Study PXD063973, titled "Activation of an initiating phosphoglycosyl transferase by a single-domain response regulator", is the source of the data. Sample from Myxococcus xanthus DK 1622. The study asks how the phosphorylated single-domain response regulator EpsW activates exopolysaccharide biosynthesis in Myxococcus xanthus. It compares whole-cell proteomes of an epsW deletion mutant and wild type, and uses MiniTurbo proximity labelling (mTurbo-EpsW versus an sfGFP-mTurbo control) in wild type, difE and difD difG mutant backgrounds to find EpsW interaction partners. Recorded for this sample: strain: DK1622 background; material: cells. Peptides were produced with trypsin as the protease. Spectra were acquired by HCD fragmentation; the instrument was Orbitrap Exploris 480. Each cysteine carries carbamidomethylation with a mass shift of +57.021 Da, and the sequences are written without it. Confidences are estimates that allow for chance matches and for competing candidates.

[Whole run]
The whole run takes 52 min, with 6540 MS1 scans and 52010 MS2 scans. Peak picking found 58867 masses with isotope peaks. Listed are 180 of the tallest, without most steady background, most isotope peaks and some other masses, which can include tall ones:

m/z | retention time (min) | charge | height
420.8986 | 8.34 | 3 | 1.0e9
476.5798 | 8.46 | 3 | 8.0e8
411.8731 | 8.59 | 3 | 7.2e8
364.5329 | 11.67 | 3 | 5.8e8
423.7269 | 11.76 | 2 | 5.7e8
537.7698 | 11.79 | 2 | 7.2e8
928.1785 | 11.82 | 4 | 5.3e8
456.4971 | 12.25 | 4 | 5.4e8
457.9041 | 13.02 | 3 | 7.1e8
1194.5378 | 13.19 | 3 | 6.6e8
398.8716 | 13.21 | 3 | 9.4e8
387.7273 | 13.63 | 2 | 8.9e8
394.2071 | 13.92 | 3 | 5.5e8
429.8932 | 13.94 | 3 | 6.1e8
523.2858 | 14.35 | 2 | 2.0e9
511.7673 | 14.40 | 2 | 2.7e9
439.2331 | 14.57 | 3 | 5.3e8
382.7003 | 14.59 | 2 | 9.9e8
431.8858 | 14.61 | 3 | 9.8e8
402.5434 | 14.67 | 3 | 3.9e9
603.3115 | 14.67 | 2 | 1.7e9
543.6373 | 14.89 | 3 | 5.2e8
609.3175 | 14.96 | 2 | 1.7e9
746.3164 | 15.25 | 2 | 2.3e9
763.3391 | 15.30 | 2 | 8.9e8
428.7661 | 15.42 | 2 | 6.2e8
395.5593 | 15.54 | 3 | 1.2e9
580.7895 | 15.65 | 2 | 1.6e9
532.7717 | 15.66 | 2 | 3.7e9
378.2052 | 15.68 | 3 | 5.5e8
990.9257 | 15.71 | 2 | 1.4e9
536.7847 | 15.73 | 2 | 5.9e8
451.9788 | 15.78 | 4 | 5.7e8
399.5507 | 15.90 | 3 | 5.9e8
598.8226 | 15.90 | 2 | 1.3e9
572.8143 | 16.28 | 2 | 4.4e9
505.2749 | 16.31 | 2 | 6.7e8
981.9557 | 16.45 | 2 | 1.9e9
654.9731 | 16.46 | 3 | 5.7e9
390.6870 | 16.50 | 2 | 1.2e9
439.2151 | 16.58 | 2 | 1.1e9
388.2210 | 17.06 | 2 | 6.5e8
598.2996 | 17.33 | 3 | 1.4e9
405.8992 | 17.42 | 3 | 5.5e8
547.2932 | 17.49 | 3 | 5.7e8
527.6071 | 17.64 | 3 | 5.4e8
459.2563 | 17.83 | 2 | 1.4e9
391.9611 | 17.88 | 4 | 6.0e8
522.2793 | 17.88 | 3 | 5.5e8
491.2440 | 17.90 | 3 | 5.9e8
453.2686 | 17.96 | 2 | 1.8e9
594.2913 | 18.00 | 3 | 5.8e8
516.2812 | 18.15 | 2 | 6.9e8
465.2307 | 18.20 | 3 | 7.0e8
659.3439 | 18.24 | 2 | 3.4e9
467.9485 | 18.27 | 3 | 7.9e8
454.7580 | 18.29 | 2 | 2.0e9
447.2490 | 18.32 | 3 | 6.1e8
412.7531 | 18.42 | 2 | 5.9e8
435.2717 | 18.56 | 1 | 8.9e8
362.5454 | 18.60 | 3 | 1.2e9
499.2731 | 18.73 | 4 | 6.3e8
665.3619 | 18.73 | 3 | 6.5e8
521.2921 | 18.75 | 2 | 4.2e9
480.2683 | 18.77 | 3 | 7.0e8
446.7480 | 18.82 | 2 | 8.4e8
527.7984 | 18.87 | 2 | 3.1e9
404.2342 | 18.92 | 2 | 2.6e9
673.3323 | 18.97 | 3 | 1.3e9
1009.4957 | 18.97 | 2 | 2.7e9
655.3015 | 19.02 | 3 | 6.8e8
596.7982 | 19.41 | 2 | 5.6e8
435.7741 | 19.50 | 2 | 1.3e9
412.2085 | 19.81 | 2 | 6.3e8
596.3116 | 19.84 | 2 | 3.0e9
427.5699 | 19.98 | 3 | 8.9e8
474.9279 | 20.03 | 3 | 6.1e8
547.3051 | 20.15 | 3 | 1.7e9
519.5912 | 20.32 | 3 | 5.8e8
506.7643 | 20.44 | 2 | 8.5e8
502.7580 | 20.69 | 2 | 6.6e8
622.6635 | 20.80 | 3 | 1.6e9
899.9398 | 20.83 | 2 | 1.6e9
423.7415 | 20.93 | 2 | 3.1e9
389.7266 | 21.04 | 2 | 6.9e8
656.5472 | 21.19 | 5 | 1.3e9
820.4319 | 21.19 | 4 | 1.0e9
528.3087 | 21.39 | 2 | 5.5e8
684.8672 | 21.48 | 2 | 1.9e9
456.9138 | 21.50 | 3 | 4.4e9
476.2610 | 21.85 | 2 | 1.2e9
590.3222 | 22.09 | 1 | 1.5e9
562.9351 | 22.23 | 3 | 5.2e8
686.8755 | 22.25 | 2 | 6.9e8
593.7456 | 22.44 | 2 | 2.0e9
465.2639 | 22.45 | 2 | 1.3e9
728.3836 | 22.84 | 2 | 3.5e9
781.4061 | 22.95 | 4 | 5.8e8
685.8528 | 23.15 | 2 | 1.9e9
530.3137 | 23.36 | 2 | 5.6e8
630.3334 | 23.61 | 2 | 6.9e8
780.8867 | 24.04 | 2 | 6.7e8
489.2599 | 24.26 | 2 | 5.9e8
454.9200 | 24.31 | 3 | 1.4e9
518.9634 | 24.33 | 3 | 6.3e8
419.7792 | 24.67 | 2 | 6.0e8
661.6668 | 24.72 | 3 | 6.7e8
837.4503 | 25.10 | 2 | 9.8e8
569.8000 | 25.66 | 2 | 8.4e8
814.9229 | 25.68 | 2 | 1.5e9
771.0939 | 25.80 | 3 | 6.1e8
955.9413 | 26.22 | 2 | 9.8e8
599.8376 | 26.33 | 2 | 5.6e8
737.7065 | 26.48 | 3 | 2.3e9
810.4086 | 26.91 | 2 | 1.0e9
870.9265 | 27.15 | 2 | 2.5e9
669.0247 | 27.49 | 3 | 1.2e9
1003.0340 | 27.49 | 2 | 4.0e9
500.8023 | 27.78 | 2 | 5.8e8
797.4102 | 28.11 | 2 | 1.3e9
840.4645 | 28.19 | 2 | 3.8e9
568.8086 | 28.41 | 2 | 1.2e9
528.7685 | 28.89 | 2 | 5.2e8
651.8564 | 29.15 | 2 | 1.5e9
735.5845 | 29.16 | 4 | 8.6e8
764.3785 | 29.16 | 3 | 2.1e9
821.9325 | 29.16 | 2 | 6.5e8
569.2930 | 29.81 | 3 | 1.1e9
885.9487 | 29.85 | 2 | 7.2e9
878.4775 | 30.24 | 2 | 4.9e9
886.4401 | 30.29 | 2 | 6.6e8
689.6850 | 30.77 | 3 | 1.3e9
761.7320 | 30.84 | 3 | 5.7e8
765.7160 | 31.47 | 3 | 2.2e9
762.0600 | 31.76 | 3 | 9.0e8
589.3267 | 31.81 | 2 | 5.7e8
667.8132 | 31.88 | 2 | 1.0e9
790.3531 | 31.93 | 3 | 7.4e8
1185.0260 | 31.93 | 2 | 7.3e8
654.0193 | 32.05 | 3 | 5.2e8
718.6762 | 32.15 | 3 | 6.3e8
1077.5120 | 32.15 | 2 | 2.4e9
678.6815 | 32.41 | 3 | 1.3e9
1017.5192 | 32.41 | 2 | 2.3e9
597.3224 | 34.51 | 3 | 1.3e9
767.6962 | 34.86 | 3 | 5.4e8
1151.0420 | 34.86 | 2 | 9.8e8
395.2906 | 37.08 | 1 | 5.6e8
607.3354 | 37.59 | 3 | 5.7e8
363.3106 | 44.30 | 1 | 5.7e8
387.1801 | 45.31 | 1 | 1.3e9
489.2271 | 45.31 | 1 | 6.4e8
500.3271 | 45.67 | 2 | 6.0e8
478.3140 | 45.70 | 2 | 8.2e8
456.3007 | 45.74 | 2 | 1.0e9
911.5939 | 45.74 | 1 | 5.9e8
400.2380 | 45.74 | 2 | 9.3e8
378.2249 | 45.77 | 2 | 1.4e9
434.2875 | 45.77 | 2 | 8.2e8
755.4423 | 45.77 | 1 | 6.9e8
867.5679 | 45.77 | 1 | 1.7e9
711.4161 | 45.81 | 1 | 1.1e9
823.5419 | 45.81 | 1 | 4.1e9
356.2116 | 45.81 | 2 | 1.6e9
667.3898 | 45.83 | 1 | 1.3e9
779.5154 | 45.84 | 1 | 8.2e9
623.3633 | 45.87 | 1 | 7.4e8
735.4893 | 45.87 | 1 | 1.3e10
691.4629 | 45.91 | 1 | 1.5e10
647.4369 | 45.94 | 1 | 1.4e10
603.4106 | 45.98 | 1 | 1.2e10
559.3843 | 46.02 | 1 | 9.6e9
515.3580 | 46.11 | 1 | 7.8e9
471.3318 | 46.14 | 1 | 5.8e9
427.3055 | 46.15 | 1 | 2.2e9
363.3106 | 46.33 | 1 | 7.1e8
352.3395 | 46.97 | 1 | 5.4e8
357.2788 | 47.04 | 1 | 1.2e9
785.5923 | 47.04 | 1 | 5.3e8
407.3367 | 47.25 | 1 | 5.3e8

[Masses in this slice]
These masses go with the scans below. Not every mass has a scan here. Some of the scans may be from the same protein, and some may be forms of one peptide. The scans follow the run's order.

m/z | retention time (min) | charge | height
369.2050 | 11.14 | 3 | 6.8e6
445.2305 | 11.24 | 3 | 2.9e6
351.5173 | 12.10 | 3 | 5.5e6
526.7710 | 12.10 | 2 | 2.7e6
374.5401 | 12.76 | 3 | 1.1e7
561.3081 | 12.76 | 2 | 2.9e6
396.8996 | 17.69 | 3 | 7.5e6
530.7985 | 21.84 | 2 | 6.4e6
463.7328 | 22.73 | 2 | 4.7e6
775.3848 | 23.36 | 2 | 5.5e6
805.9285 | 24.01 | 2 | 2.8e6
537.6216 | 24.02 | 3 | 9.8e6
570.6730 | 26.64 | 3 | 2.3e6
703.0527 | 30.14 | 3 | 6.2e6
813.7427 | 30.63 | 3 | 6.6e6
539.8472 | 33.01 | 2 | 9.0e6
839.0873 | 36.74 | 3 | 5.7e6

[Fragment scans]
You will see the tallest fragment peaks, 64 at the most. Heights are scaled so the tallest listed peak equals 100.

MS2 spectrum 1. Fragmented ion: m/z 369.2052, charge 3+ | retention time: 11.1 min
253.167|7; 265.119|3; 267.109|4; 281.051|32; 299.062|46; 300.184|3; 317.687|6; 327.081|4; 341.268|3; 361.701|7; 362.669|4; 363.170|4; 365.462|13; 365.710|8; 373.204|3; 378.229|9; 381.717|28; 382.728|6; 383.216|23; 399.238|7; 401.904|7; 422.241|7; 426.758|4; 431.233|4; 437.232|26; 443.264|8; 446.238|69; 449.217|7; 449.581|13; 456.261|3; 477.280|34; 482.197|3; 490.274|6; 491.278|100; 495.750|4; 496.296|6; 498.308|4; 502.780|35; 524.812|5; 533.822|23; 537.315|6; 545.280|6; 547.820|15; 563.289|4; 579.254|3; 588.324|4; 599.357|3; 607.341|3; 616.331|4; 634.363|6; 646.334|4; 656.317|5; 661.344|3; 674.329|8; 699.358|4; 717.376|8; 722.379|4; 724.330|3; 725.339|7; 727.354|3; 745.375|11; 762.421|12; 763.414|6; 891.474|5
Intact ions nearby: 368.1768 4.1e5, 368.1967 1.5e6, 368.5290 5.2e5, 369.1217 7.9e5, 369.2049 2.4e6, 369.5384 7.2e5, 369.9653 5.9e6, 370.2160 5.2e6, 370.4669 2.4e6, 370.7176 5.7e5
Best match: TLEYRPQAK (99%)
From: 3-hydroxyacyl-CoA dehydrogenase (MXAN_5136, Q1D233)
Fragment matches:
300.184	y5++
373.204	y6-NH3++
381.717	y6++
437.232	y7-H2O++
443.264	y4
446.238	y7++
449.217	EYR internal
502.780	y8++
545.280	YRPQ internal
599.357	y5
762.421	y6
891.474	y7
Likely interfering peptide: LREVTRPEIHAR [z=4] - y3 383.216, b3 399.238, y4 496.296, b4 498.308

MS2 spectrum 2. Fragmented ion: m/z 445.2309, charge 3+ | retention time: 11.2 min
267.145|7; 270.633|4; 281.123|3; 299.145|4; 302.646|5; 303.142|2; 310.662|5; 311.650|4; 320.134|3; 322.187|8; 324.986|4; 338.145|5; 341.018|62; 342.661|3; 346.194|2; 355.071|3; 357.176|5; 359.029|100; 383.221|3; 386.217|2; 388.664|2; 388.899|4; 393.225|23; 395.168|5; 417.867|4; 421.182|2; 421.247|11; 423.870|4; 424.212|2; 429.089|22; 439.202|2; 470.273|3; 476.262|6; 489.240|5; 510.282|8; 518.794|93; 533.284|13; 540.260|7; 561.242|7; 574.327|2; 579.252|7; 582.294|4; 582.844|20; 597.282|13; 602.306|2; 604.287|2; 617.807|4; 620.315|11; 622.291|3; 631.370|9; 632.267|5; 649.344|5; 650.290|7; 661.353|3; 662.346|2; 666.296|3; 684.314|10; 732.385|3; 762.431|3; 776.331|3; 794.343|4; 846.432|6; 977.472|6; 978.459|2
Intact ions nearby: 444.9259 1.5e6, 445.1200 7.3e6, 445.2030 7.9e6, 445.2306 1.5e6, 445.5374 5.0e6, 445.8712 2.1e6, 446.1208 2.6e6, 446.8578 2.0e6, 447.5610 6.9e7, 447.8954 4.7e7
Best match: VASVMNAEDKAAK (90%)
From: 3-hydroxyacyl-CoA dehydrogenase (MXAN_5136, Q1D233)
Fragment matches:
489.240	y9++
582.294	y11++
617.807	y12++
661.353	y6
732.385	y7
846.432	y8
977.472	y9
Likely interfering peptide: AEHGPSASGM(+15.99)AFR [z=3] - y2 322.187, b3 338.145, y3 393.225, b4 395.168, y4 540.260, b6 579.252, y5 597.282, b7 650.290, y6 684.314, b9 794.343

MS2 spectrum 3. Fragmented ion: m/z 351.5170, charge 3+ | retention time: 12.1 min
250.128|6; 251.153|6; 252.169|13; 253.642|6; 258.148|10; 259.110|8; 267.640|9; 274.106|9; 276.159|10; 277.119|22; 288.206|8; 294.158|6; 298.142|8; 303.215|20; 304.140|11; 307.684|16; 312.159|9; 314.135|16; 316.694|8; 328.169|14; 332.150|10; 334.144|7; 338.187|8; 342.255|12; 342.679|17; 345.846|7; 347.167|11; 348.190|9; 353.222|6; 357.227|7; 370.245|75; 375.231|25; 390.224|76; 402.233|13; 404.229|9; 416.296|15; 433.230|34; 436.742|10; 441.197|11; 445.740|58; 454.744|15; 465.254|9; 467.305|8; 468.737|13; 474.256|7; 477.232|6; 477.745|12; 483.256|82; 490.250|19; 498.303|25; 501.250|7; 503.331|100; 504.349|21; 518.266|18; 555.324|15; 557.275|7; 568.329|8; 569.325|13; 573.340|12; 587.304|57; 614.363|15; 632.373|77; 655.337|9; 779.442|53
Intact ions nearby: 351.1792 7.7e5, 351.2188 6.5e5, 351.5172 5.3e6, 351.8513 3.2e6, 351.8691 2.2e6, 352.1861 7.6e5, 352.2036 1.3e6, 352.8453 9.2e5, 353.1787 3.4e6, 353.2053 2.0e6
Best match: SGEFESIRK (99%)
From: 3-hydroxyacyl-CoA dehydrogenase (MXAN_5136, Q1D233)
Fragment matches:
252.169	y4++
259.110	EF-H2O internal
274.106	b3
277.119	EF internal
303.215	y2
307.684	y5-H2O++
316.694	y5++
345.846	p-NH3+++
357.227	SIR internal
390.224	y6++
416.296	y3
445.740	y7-H2O++
454.744	y7++
474.256	y8-H2O++
477.232	FESI internal
483.256	y8++
503.331	y4
614.363	y5-H2O
632.373	y5
779.442	y6

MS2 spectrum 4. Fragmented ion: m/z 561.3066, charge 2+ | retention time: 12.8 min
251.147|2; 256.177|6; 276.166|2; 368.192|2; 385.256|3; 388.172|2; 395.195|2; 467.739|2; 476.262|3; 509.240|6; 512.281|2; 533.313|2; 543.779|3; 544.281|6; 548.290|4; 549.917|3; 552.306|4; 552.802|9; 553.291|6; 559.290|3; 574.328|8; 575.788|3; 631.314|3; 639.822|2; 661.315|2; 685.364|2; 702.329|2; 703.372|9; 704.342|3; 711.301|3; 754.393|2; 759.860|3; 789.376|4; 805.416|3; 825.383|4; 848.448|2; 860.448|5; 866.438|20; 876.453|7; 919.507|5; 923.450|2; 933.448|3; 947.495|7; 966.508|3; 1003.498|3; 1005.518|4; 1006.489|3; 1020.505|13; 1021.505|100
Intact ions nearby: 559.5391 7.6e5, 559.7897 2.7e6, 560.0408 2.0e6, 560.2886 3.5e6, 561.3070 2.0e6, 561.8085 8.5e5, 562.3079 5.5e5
Best match: VRYESLGAAR (99%)
From: 3-hydroxyacyl-CoA dehydrogenase (MXAN_5136, Q1D233)
Fragment matches:
256.177	b2
548.290	b4
552.306	p-H2O++
552.802	p-NH3++
574.328	y6
685.364	y7-H2O
703.372	y7
805.416	b7
866.438	y8
876.453	b8
947.495	b9
1005.518	y9-NH3

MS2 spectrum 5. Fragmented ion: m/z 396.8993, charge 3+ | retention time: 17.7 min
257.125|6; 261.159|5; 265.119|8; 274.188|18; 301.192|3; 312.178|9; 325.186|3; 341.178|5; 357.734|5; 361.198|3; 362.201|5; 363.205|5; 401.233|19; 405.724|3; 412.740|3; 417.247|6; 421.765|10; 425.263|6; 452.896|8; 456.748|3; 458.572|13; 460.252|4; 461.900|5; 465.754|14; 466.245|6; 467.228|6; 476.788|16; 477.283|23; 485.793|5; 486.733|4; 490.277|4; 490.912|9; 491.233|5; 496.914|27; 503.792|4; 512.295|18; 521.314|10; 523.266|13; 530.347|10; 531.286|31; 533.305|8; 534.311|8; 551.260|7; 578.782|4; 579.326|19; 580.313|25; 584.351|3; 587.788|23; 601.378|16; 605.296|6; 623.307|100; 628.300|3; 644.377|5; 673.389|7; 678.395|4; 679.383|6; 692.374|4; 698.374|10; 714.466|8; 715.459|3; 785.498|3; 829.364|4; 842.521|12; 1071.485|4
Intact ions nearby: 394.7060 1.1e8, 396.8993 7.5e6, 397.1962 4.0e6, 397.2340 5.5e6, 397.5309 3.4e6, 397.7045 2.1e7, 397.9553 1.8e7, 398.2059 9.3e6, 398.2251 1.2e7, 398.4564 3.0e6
Best match: FAQGALANLRK (99%)
From: 3-hydroxyacyl-CoA dehydrogenase (MXAN_5136, Q1D233)
Fragment matches:
301.192	y5++
357.734	y6++
421.765	y8++
477.283	y9-NH3++
485.793	y9++
521.314	y10++
530.347	y4
584.351	y5-NH3
601.378	y5
714.466	y6
785.498	y7
842.521	y8

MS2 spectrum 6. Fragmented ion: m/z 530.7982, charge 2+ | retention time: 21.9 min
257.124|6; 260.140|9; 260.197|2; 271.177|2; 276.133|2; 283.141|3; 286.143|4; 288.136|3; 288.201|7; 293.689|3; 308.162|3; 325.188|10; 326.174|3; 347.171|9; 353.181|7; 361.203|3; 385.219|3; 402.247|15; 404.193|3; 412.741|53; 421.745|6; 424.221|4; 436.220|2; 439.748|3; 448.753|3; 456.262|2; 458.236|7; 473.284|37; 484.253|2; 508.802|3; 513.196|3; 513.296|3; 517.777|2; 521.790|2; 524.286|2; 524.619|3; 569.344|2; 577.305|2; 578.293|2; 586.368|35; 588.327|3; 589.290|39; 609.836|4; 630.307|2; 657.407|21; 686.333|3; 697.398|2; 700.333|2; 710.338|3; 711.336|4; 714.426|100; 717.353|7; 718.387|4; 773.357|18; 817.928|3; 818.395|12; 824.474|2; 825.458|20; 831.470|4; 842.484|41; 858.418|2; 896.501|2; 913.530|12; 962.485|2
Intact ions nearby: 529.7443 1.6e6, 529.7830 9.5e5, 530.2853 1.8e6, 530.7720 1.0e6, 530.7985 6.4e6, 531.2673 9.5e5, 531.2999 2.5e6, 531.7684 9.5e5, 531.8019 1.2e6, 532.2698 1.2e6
Compared with scan 5, this peptide measures about 128.09 Da lighter. Moved by the same mass, divided by the ion's charge: that scan's y4 to 402.247 (y3 here), y5 to 473.284 (y4 here), y6 to 586.368 (y5 here), y6++ to 293.689 (y5++ here), y7 to 657.407 (y6 here).
Best match: FAQGALANLR (99%)
From: 3-hydroxyacyl-CoA dehydrogenase (MXAN_5136, Q1D233)
Fragment matches:
257.124	AQG internal
271.177	y2-NH3
288.201	y2
293.689	y5++
347.171	b3
385.219	y3-NH3
402.247	y3
404.193	b4
421.745	y8++
448.753	y9-NH3++
456.262	y4-NH3
473.284	y4
521.790	p-H2O++
569.344	y5-NH3
586.368	y5
657.407	y6
697.398	y7-NH3
714.426	y7
825.458	y8-NH3
842.484	y8
896.501	y9-NH3
913.530	y9

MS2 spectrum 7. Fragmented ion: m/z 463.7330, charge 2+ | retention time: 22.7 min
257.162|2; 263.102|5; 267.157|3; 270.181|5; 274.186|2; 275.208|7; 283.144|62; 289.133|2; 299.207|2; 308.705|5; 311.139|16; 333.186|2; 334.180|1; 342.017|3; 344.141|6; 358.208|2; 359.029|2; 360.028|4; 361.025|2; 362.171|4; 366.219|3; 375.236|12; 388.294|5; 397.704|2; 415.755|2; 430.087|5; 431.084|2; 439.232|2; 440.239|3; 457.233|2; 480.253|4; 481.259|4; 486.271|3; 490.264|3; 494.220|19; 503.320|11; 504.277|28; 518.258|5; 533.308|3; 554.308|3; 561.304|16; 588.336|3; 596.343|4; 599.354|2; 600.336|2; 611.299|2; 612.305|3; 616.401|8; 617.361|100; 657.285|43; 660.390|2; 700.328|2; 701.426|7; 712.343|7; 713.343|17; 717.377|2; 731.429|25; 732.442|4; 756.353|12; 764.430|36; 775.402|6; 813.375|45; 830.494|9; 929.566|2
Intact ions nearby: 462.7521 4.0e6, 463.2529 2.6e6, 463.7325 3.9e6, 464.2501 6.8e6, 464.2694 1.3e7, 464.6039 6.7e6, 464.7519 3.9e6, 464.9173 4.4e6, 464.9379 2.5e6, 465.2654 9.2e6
Best match: IGVYGMMR (99%)
From: 3-hydroxyacyl-CoA dehydrogenase (MXAN_5136, Q1D233)
Fragment matches:
270.181	b3
289.133	y2-NH3
490.264	b5
494.220	y4
657.285	y5
756.353	y6
813.375	y7
Likely interfering peptide: AKFDVVDLDLKK [z=3] - y2 275.208, y3 388.294, y4 503.320, b5 561.304, y5 616.401, y6 731.429, b7 775.402, y7 830.494, y8 929.566

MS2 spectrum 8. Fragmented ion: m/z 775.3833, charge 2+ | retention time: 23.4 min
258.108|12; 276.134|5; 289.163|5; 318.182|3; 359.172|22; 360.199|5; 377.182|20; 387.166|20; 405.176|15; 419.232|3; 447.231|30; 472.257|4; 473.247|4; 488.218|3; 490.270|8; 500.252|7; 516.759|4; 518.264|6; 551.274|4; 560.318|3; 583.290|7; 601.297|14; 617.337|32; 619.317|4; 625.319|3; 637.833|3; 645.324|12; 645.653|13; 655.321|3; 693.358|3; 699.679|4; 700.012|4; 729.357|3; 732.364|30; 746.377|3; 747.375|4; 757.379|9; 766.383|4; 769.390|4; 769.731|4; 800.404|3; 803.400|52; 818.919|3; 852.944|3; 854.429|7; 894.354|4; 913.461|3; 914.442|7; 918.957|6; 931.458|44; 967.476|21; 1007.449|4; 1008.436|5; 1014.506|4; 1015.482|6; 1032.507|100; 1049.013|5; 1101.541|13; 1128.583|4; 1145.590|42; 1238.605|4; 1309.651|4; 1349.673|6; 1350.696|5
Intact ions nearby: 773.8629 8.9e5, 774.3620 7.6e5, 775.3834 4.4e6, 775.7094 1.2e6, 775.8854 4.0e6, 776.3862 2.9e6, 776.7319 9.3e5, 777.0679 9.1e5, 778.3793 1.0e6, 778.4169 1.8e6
Best match: EAGFLTQADGISANR (99%)
From: 3-hydroxyacyl-CoA dehydrogenase (MXAN_5136, Q1D233)
Fragment matches:
258.108	b3
276.134	AGF internal
289.163	y2
318.182	GFL internal
360.199	y3
377.182	a4
387.166	b4-H2O
405.176	b4
419.232	GFLT internal
447.231	y4
490.270	a5
500.252	b5-H2O
516.759	y10++
518.264	b5
560.318	y5
601.297	b6-H2O
617.337	y6
637.833	y12-H2O++
729.357	b7-H2O
732.364	y7
747.375	b7
766.383	p-H2O++
803.400	y8
914.442	y9-NH3
931.458	y9
1014.506	y10-H2O
1015.482	y10-NH3
1032.507	y10
1145.590	y11
1349.673	y13

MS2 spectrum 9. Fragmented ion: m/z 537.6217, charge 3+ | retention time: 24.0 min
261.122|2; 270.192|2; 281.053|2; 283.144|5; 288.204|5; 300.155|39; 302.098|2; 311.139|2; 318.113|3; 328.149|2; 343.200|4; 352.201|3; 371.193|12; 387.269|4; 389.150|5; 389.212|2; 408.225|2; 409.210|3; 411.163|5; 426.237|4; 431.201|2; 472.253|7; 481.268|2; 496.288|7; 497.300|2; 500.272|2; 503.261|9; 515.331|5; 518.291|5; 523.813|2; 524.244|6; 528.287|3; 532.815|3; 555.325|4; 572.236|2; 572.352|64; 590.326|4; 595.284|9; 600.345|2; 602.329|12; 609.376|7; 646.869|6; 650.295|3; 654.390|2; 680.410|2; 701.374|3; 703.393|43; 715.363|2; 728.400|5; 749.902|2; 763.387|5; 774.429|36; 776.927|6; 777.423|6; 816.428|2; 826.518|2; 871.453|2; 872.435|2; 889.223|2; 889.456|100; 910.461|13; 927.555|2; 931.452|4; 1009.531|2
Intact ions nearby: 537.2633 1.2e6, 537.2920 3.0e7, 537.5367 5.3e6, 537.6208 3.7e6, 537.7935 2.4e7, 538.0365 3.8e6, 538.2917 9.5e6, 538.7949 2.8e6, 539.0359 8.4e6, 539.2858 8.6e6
Best match: RIPEIADDVVNVDR (90%)
From: 3-hydroxyacyl-CoA dehydrogenase (MXAN_5136, Q1D233)
Fragment matches:
270.192	b2
389.212	y3
496.288	b4
503.261	y4
602.329	y5
609.376	b5
680.410	b6
777.423	b7-H2O
816.428	y7
910.461	b8
931.452	y8
1009.531	b9
Likely interfering peptide: ALDAMGQVLR [z=2] - y2 288.204, b3 300.155, b4 371.193, y3 387.269, y4 515.331, y5 572.352, y6 703.393, y7 774.429, y8 889.456

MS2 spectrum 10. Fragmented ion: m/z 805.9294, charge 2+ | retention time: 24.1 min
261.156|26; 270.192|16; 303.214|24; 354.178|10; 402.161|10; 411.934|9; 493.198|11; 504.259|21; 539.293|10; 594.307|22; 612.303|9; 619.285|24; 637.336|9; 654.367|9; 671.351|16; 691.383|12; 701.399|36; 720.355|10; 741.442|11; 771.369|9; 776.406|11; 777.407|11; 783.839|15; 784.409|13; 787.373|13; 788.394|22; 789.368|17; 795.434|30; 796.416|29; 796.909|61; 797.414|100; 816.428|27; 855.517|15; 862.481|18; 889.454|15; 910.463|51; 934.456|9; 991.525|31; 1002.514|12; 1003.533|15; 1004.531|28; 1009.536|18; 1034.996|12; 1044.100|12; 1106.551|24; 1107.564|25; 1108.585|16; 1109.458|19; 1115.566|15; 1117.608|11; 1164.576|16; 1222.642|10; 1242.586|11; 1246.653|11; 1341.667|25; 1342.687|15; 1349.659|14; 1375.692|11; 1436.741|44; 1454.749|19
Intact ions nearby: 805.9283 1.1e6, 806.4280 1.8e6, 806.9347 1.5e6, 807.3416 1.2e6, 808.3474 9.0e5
The same neutral mass as scan 9, at another charge and at about the same time. The peaks in common include scan 9's b2, b8, b9 and y7.
Best match: RIPEIADDVVNVDR (99%)
From: 3-hydroxyacyl-CoA dehydrogenase (MXAN_5136, Q1D233)
Fragment matches:
270.192	b2
701.399	y6
795.434	b7
797.414	p-NH3++
816.428	y7
910.463	b8
991.525	b9-H2O
1009.536	b9
1108.585	b10
1115.566	y10
1222.642	b11
1341.667	y12
1436.741	b13
1454.749	y13

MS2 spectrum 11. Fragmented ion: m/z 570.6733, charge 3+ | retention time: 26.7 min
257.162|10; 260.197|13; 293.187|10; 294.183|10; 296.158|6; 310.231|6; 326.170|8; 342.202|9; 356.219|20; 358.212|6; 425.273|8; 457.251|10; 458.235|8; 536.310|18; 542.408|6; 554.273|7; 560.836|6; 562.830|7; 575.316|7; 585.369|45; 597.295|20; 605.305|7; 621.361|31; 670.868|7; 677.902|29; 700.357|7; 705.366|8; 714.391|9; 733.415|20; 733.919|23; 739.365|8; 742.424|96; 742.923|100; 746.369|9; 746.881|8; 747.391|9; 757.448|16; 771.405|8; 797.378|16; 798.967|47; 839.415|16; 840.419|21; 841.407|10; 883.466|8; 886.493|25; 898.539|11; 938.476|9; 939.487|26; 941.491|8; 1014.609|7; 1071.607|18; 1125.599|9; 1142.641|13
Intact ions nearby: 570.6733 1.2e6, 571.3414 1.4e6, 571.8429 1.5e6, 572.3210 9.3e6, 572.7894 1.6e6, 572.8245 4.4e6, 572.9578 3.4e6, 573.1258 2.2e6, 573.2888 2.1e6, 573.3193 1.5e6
Best match: LLELVAGKETAPEVLK (99%)
From: 3-hydroxyacyl-CoA dehydrogenase (MXAN_5136, Q1D233)
Fragment matches:
257.162	AGK internal
260.197	y2
293.187	y5++
326.170	PEV internal
342.202	ELV internal
356.219	b3
536.310	y10++
621.361	y12++
677.902	y13++
733.415	y14-H2O++
733.919	y14-H2O++ 13C
742.424	y14++
742.923	y14++ 13C
757.448	y7
798.967	y15++
886.493	y8
1071.607	y10
1142.641	y11

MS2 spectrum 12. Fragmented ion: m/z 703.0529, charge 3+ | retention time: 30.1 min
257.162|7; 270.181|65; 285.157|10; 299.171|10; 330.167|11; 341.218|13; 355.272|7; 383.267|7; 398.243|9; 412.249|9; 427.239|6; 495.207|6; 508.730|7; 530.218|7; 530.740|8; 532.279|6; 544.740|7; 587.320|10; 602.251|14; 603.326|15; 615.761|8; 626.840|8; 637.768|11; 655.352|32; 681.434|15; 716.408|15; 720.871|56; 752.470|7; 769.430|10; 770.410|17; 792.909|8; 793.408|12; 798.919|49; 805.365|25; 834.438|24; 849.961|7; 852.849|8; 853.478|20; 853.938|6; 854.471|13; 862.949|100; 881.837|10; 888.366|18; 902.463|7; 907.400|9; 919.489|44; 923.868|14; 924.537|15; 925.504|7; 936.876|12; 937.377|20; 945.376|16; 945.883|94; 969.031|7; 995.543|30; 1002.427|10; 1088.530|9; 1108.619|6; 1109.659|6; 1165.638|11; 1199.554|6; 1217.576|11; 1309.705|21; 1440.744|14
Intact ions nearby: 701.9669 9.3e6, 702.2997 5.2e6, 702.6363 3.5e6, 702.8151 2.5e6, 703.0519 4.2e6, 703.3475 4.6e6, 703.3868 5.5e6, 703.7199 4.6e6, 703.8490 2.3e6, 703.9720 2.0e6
Best match: VAVLGAGVMGSGIAAHLANSGVR (99%)
From: 3-hydroxyacyl-CoA dehydrogenase (MXAN_5136, Q1D233)
Fragment matches:
257.162	y2-NH3
270.181	b3
285.157	GAGV internal
299.171	LAN internal
341.218	AVLG internal
355.272	a4
383.267	b4
427.239	y8++
532.279	y5
603.326	y6
626.840	y13++
655.352	y14++
716.408	y7
720.871	y15++
770.410	y16++
798.919	y17++
834.438	y18++
853.478	y8
853.938	y19-H2O++
862.949	y19++
919.489	y20++
969.031	y21++
995.543	y10
1108.619	y11
1165.638	y12
1309.705	y14
1440.744	y15

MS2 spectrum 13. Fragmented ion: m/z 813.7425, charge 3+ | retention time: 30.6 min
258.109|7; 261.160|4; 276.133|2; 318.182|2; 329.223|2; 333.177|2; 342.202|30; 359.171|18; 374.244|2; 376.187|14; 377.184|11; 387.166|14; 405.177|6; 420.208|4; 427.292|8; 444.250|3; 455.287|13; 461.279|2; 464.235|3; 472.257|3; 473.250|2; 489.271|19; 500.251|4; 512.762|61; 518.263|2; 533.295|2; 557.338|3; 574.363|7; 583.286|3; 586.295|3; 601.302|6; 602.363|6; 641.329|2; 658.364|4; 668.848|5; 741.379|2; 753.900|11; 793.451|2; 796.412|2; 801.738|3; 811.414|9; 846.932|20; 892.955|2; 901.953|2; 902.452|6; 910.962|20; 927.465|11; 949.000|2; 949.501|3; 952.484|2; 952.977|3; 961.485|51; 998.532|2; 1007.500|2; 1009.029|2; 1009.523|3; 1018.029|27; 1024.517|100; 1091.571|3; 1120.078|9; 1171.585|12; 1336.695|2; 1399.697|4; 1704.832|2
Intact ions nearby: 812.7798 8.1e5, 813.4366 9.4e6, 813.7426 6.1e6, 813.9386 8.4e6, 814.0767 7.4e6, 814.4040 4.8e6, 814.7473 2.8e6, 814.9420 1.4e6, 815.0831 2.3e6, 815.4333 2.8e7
Compared with scan 8, the neutral mass is about 889.45 Da heavier. Shared peaks include scan 8's b3, b4 and b5. Shifted by that mass, divided by the ion's charge: scan 8's y4 to 1336.695 (y12 here), y10++ to 961.485 (y18++ here).
Best match: EAGFLTQADGISANRDFLLSDAK (99%)
From: 3-hydroxyacyl-CoA dehydrogenase (MXAN_5136, Q1D233)
Fragment matches:
258.109	b3
276.133	AGF internal
318.182	GFL internal
333.177	y3
374.244	FLL internal
376.187	DFL internal
377.184	a4
387.166	b4-H2O
405.177	b4
420.208	y4
461.279	FLLS internal
489.271	DFLL internal
500.251	b5-H2O
518.263	b5
533.295	y5
601.302	b6-H2O
668.848	y12++
753.900	y14++
793.451	y7
811.414	y15++
846.932	y16++
901.953	y17-H2O++
902.452	y17-NH3++
910.962	y17++
952.484	y18-H2O++
952.977	y18-NH3++
961.485	y18++
1009.029	y19-H2O++
1009.523	y19-NH3++
1018.029	y19++
1091.571	y20++
1120.078	y21++
1336.695	y12
Likely interfering peptide: LIDLFPPGDQQQVR [z=2] - b3 342.202, b4 455.287, y5 658.364, y8 927.465, y9 1024.517, y10 1171.585, y12 1399.697

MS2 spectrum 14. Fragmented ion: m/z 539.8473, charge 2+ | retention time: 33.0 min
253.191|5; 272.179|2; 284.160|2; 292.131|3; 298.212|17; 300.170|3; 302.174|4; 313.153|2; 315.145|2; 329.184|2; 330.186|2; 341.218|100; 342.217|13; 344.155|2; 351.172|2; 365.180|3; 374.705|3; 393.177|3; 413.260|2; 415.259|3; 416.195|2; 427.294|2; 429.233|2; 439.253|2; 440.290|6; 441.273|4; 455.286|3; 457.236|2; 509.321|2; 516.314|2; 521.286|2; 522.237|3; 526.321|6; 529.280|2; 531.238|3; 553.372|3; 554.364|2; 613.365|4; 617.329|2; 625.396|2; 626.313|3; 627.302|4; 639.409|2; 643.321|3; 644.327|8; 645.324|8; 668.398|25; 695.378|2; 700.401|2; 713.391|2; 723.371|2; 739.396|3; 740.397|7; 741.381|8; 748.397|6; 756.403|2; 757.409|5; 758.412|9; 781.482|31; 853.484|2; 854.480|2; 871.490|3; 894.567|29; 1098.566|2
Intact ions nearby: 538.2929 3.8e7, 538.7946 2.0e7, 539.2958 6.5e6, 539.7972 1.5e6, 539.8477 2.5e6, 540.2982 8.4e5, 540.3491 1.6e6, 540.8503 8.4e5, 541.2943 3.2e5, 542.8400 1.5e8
Best match: ALLLDIVPPK (99%)
From: 3-hydroxyacyl-CoA dehydrogenase (MXAN_5136, Q1D233)
Fragment matches:
298.212	b3
341.218	y3
440.290	y4
441.273	LDIV internal
455.286	LLLD internal
526.321	b5
553.372	y5
639.409	b6
668.398	y6
781.482	y7
894.567	y8

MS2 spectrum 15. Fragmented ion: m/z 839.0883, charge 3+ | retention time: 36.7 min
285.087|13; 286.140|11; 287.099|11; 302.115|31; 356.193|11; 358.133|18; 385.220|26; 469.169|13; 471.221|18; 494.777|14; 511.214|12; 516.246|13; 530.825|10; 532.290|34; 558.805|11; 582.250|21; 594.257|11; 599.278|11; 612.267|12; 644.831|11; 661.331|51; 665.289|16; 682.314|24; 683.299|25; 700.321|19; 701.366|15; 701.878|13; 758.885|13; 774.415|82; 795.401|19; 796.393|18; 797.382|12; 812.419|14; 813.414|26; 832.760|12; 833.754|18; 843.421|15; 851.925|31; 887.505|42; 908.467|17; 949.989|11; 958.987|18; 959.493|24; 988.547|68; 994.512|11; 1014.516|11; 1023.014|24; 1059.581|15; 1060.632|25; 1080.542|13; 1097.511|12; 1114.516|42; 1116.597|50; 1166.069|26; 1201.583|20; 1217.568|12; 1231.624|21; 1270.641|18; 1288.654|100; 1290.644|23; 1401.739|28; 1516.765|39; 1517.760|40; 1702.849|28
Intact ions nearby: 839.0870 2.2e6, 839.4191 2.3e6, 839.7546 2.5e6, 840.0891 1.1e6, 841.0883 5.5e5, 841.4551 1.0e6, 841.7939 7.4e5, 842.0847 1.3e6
Best match: IAGNDGATLWDLGDGATLLEFHTK (99%)
From: 3-hydroxyacyl-CoA dehydrogenase (MXAN_5136, Q1D233)
Fragment matches:
286.140	DLG internal
287.099	GND internal
302.115	WD internal
356.193	b4
358.133	AGND internal
385.220	y3
471.221	b5
494.777	y8++
511.214	b6-NH3
516.246	TLWD internal
532.290	y4
558.805	y10++
582.250	b7-NH3
599.278	b7
644.831	y12++
661.331	y5
682.314	b8-H2O
683.299	b8-NH3
700.321	b8
701.366	y13++
758.885	y14++
774.415	y6
795.401	b9-H2O
796.393	b9-NH3
813.414	b9
843.421	y15-NH3++
851.925	y15++
887.505	y7
908.467	y16++
949.989	y17-H2O++
958.987	y17++
959.493	y17++ 13C
988.547	y8
994.512	y18++
1014.516	y19-NH3++
1023.014	y19++
1059.581	y9
1080.542	y20++
1114.516	b11
1116.597	y10
1166.069	y22++
1201.583	y23++
1231.624	y11
1270.641	y12-H2O
1288.654	y12
1401.739	y13
1516.765	y14
1517.760	y14 13C
1702.849	y15

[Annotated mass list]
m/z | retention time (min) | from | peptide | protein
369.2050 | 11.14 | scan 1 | TLEYRPQAK | 3-hydroxyacyl-CoA dehydrogenase (Q1D233)
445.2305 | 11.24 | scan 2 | VASVMNAEDKAAK | 3-hydroxyacyl-CoA dehydrogenase (Q1D233)
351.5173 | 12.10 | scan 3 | SGEFESIRK | 3-hydroxyacyl-CoA dehydrogenase (Q1D233)
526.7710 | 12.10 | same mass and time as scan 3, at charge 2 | SGEFESIRK | 3-hydroxyacyl-CoA dehydrogenase (Q1D233)
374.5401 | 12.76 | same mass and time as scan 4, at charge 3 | VRYESLGAAR | 3-hydroxyacyl-CoA dehydrogenase (Q1D233)
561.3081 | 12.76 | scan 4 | VRYESLGAAR | 3-hydroxyacyl-CoA dehydrogenase (Q1D233)
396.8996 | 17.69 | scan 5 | FAQGALANLRK | 3-hydroxyacyl-CoA dehydrogenase (Q1D233)
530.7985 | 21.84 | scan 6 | FAQGALANLR | 3-hydroxyacyl-CoA dehydrogenase (Q1D233)
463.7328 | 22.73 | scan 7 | IGVYGMMR | 3-hydroxyacyl-CoA dehydrogenase (Q1D233)
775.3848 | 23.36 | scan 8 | EAGFLTQADGISANR | 3-hydroxyacyl-CoA dehydrogenase (Q1D233)
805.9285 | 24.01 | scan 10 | RIPEIADDVVNVDR | 3-hydroxyacyl-CoA dehydrogenase (Q1D233)
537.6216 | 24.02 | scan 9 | RIPEIADDVVNVDR | 3-hydroxyacyl-CoA dehydrogenase (Q1D233)
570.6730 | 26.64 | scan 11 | LLELVAGKETAPEVLK | 3-hydroxyacyl-CoA dehydrogenase (Q1D233)
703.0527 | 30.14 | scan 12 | VAVLGAGVMGSGIAAHLANSGVR | 3-hydroxyacyl-CoA dehydrogenase (Q1D233)
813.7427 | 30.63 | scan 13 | EAGFLTQADGISANRDFLLSDAK | 3-hydroxyacyl-CoA dehydrogenase (Q1D233)
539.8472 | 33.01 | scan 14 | ALLLDIVPPK | 3-hydroxyacyl-CoA dehydrogenase (Q1D233)
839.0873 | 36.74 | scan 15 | IAGNDGATLWDLGDGATLLEFHTK | 3-hydroxyacyl-CoA dehydrogenase (Q1D233)

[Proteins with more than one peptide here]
- Scans 1, 2, 3, 4, 5, 6, 7, 8, 9, 10, 11, 12, 13, 14 and 15: 14 peptides of 3-hydroxyacyl-CoA dehydrogenase (MXAN_5136, Q1D233). These scans cover residues 8-40, 56-66, 165-180, 208-215, 315-333, 342-354, 370-383, 473-496, 546-554 and 663-685 of its 792 residues.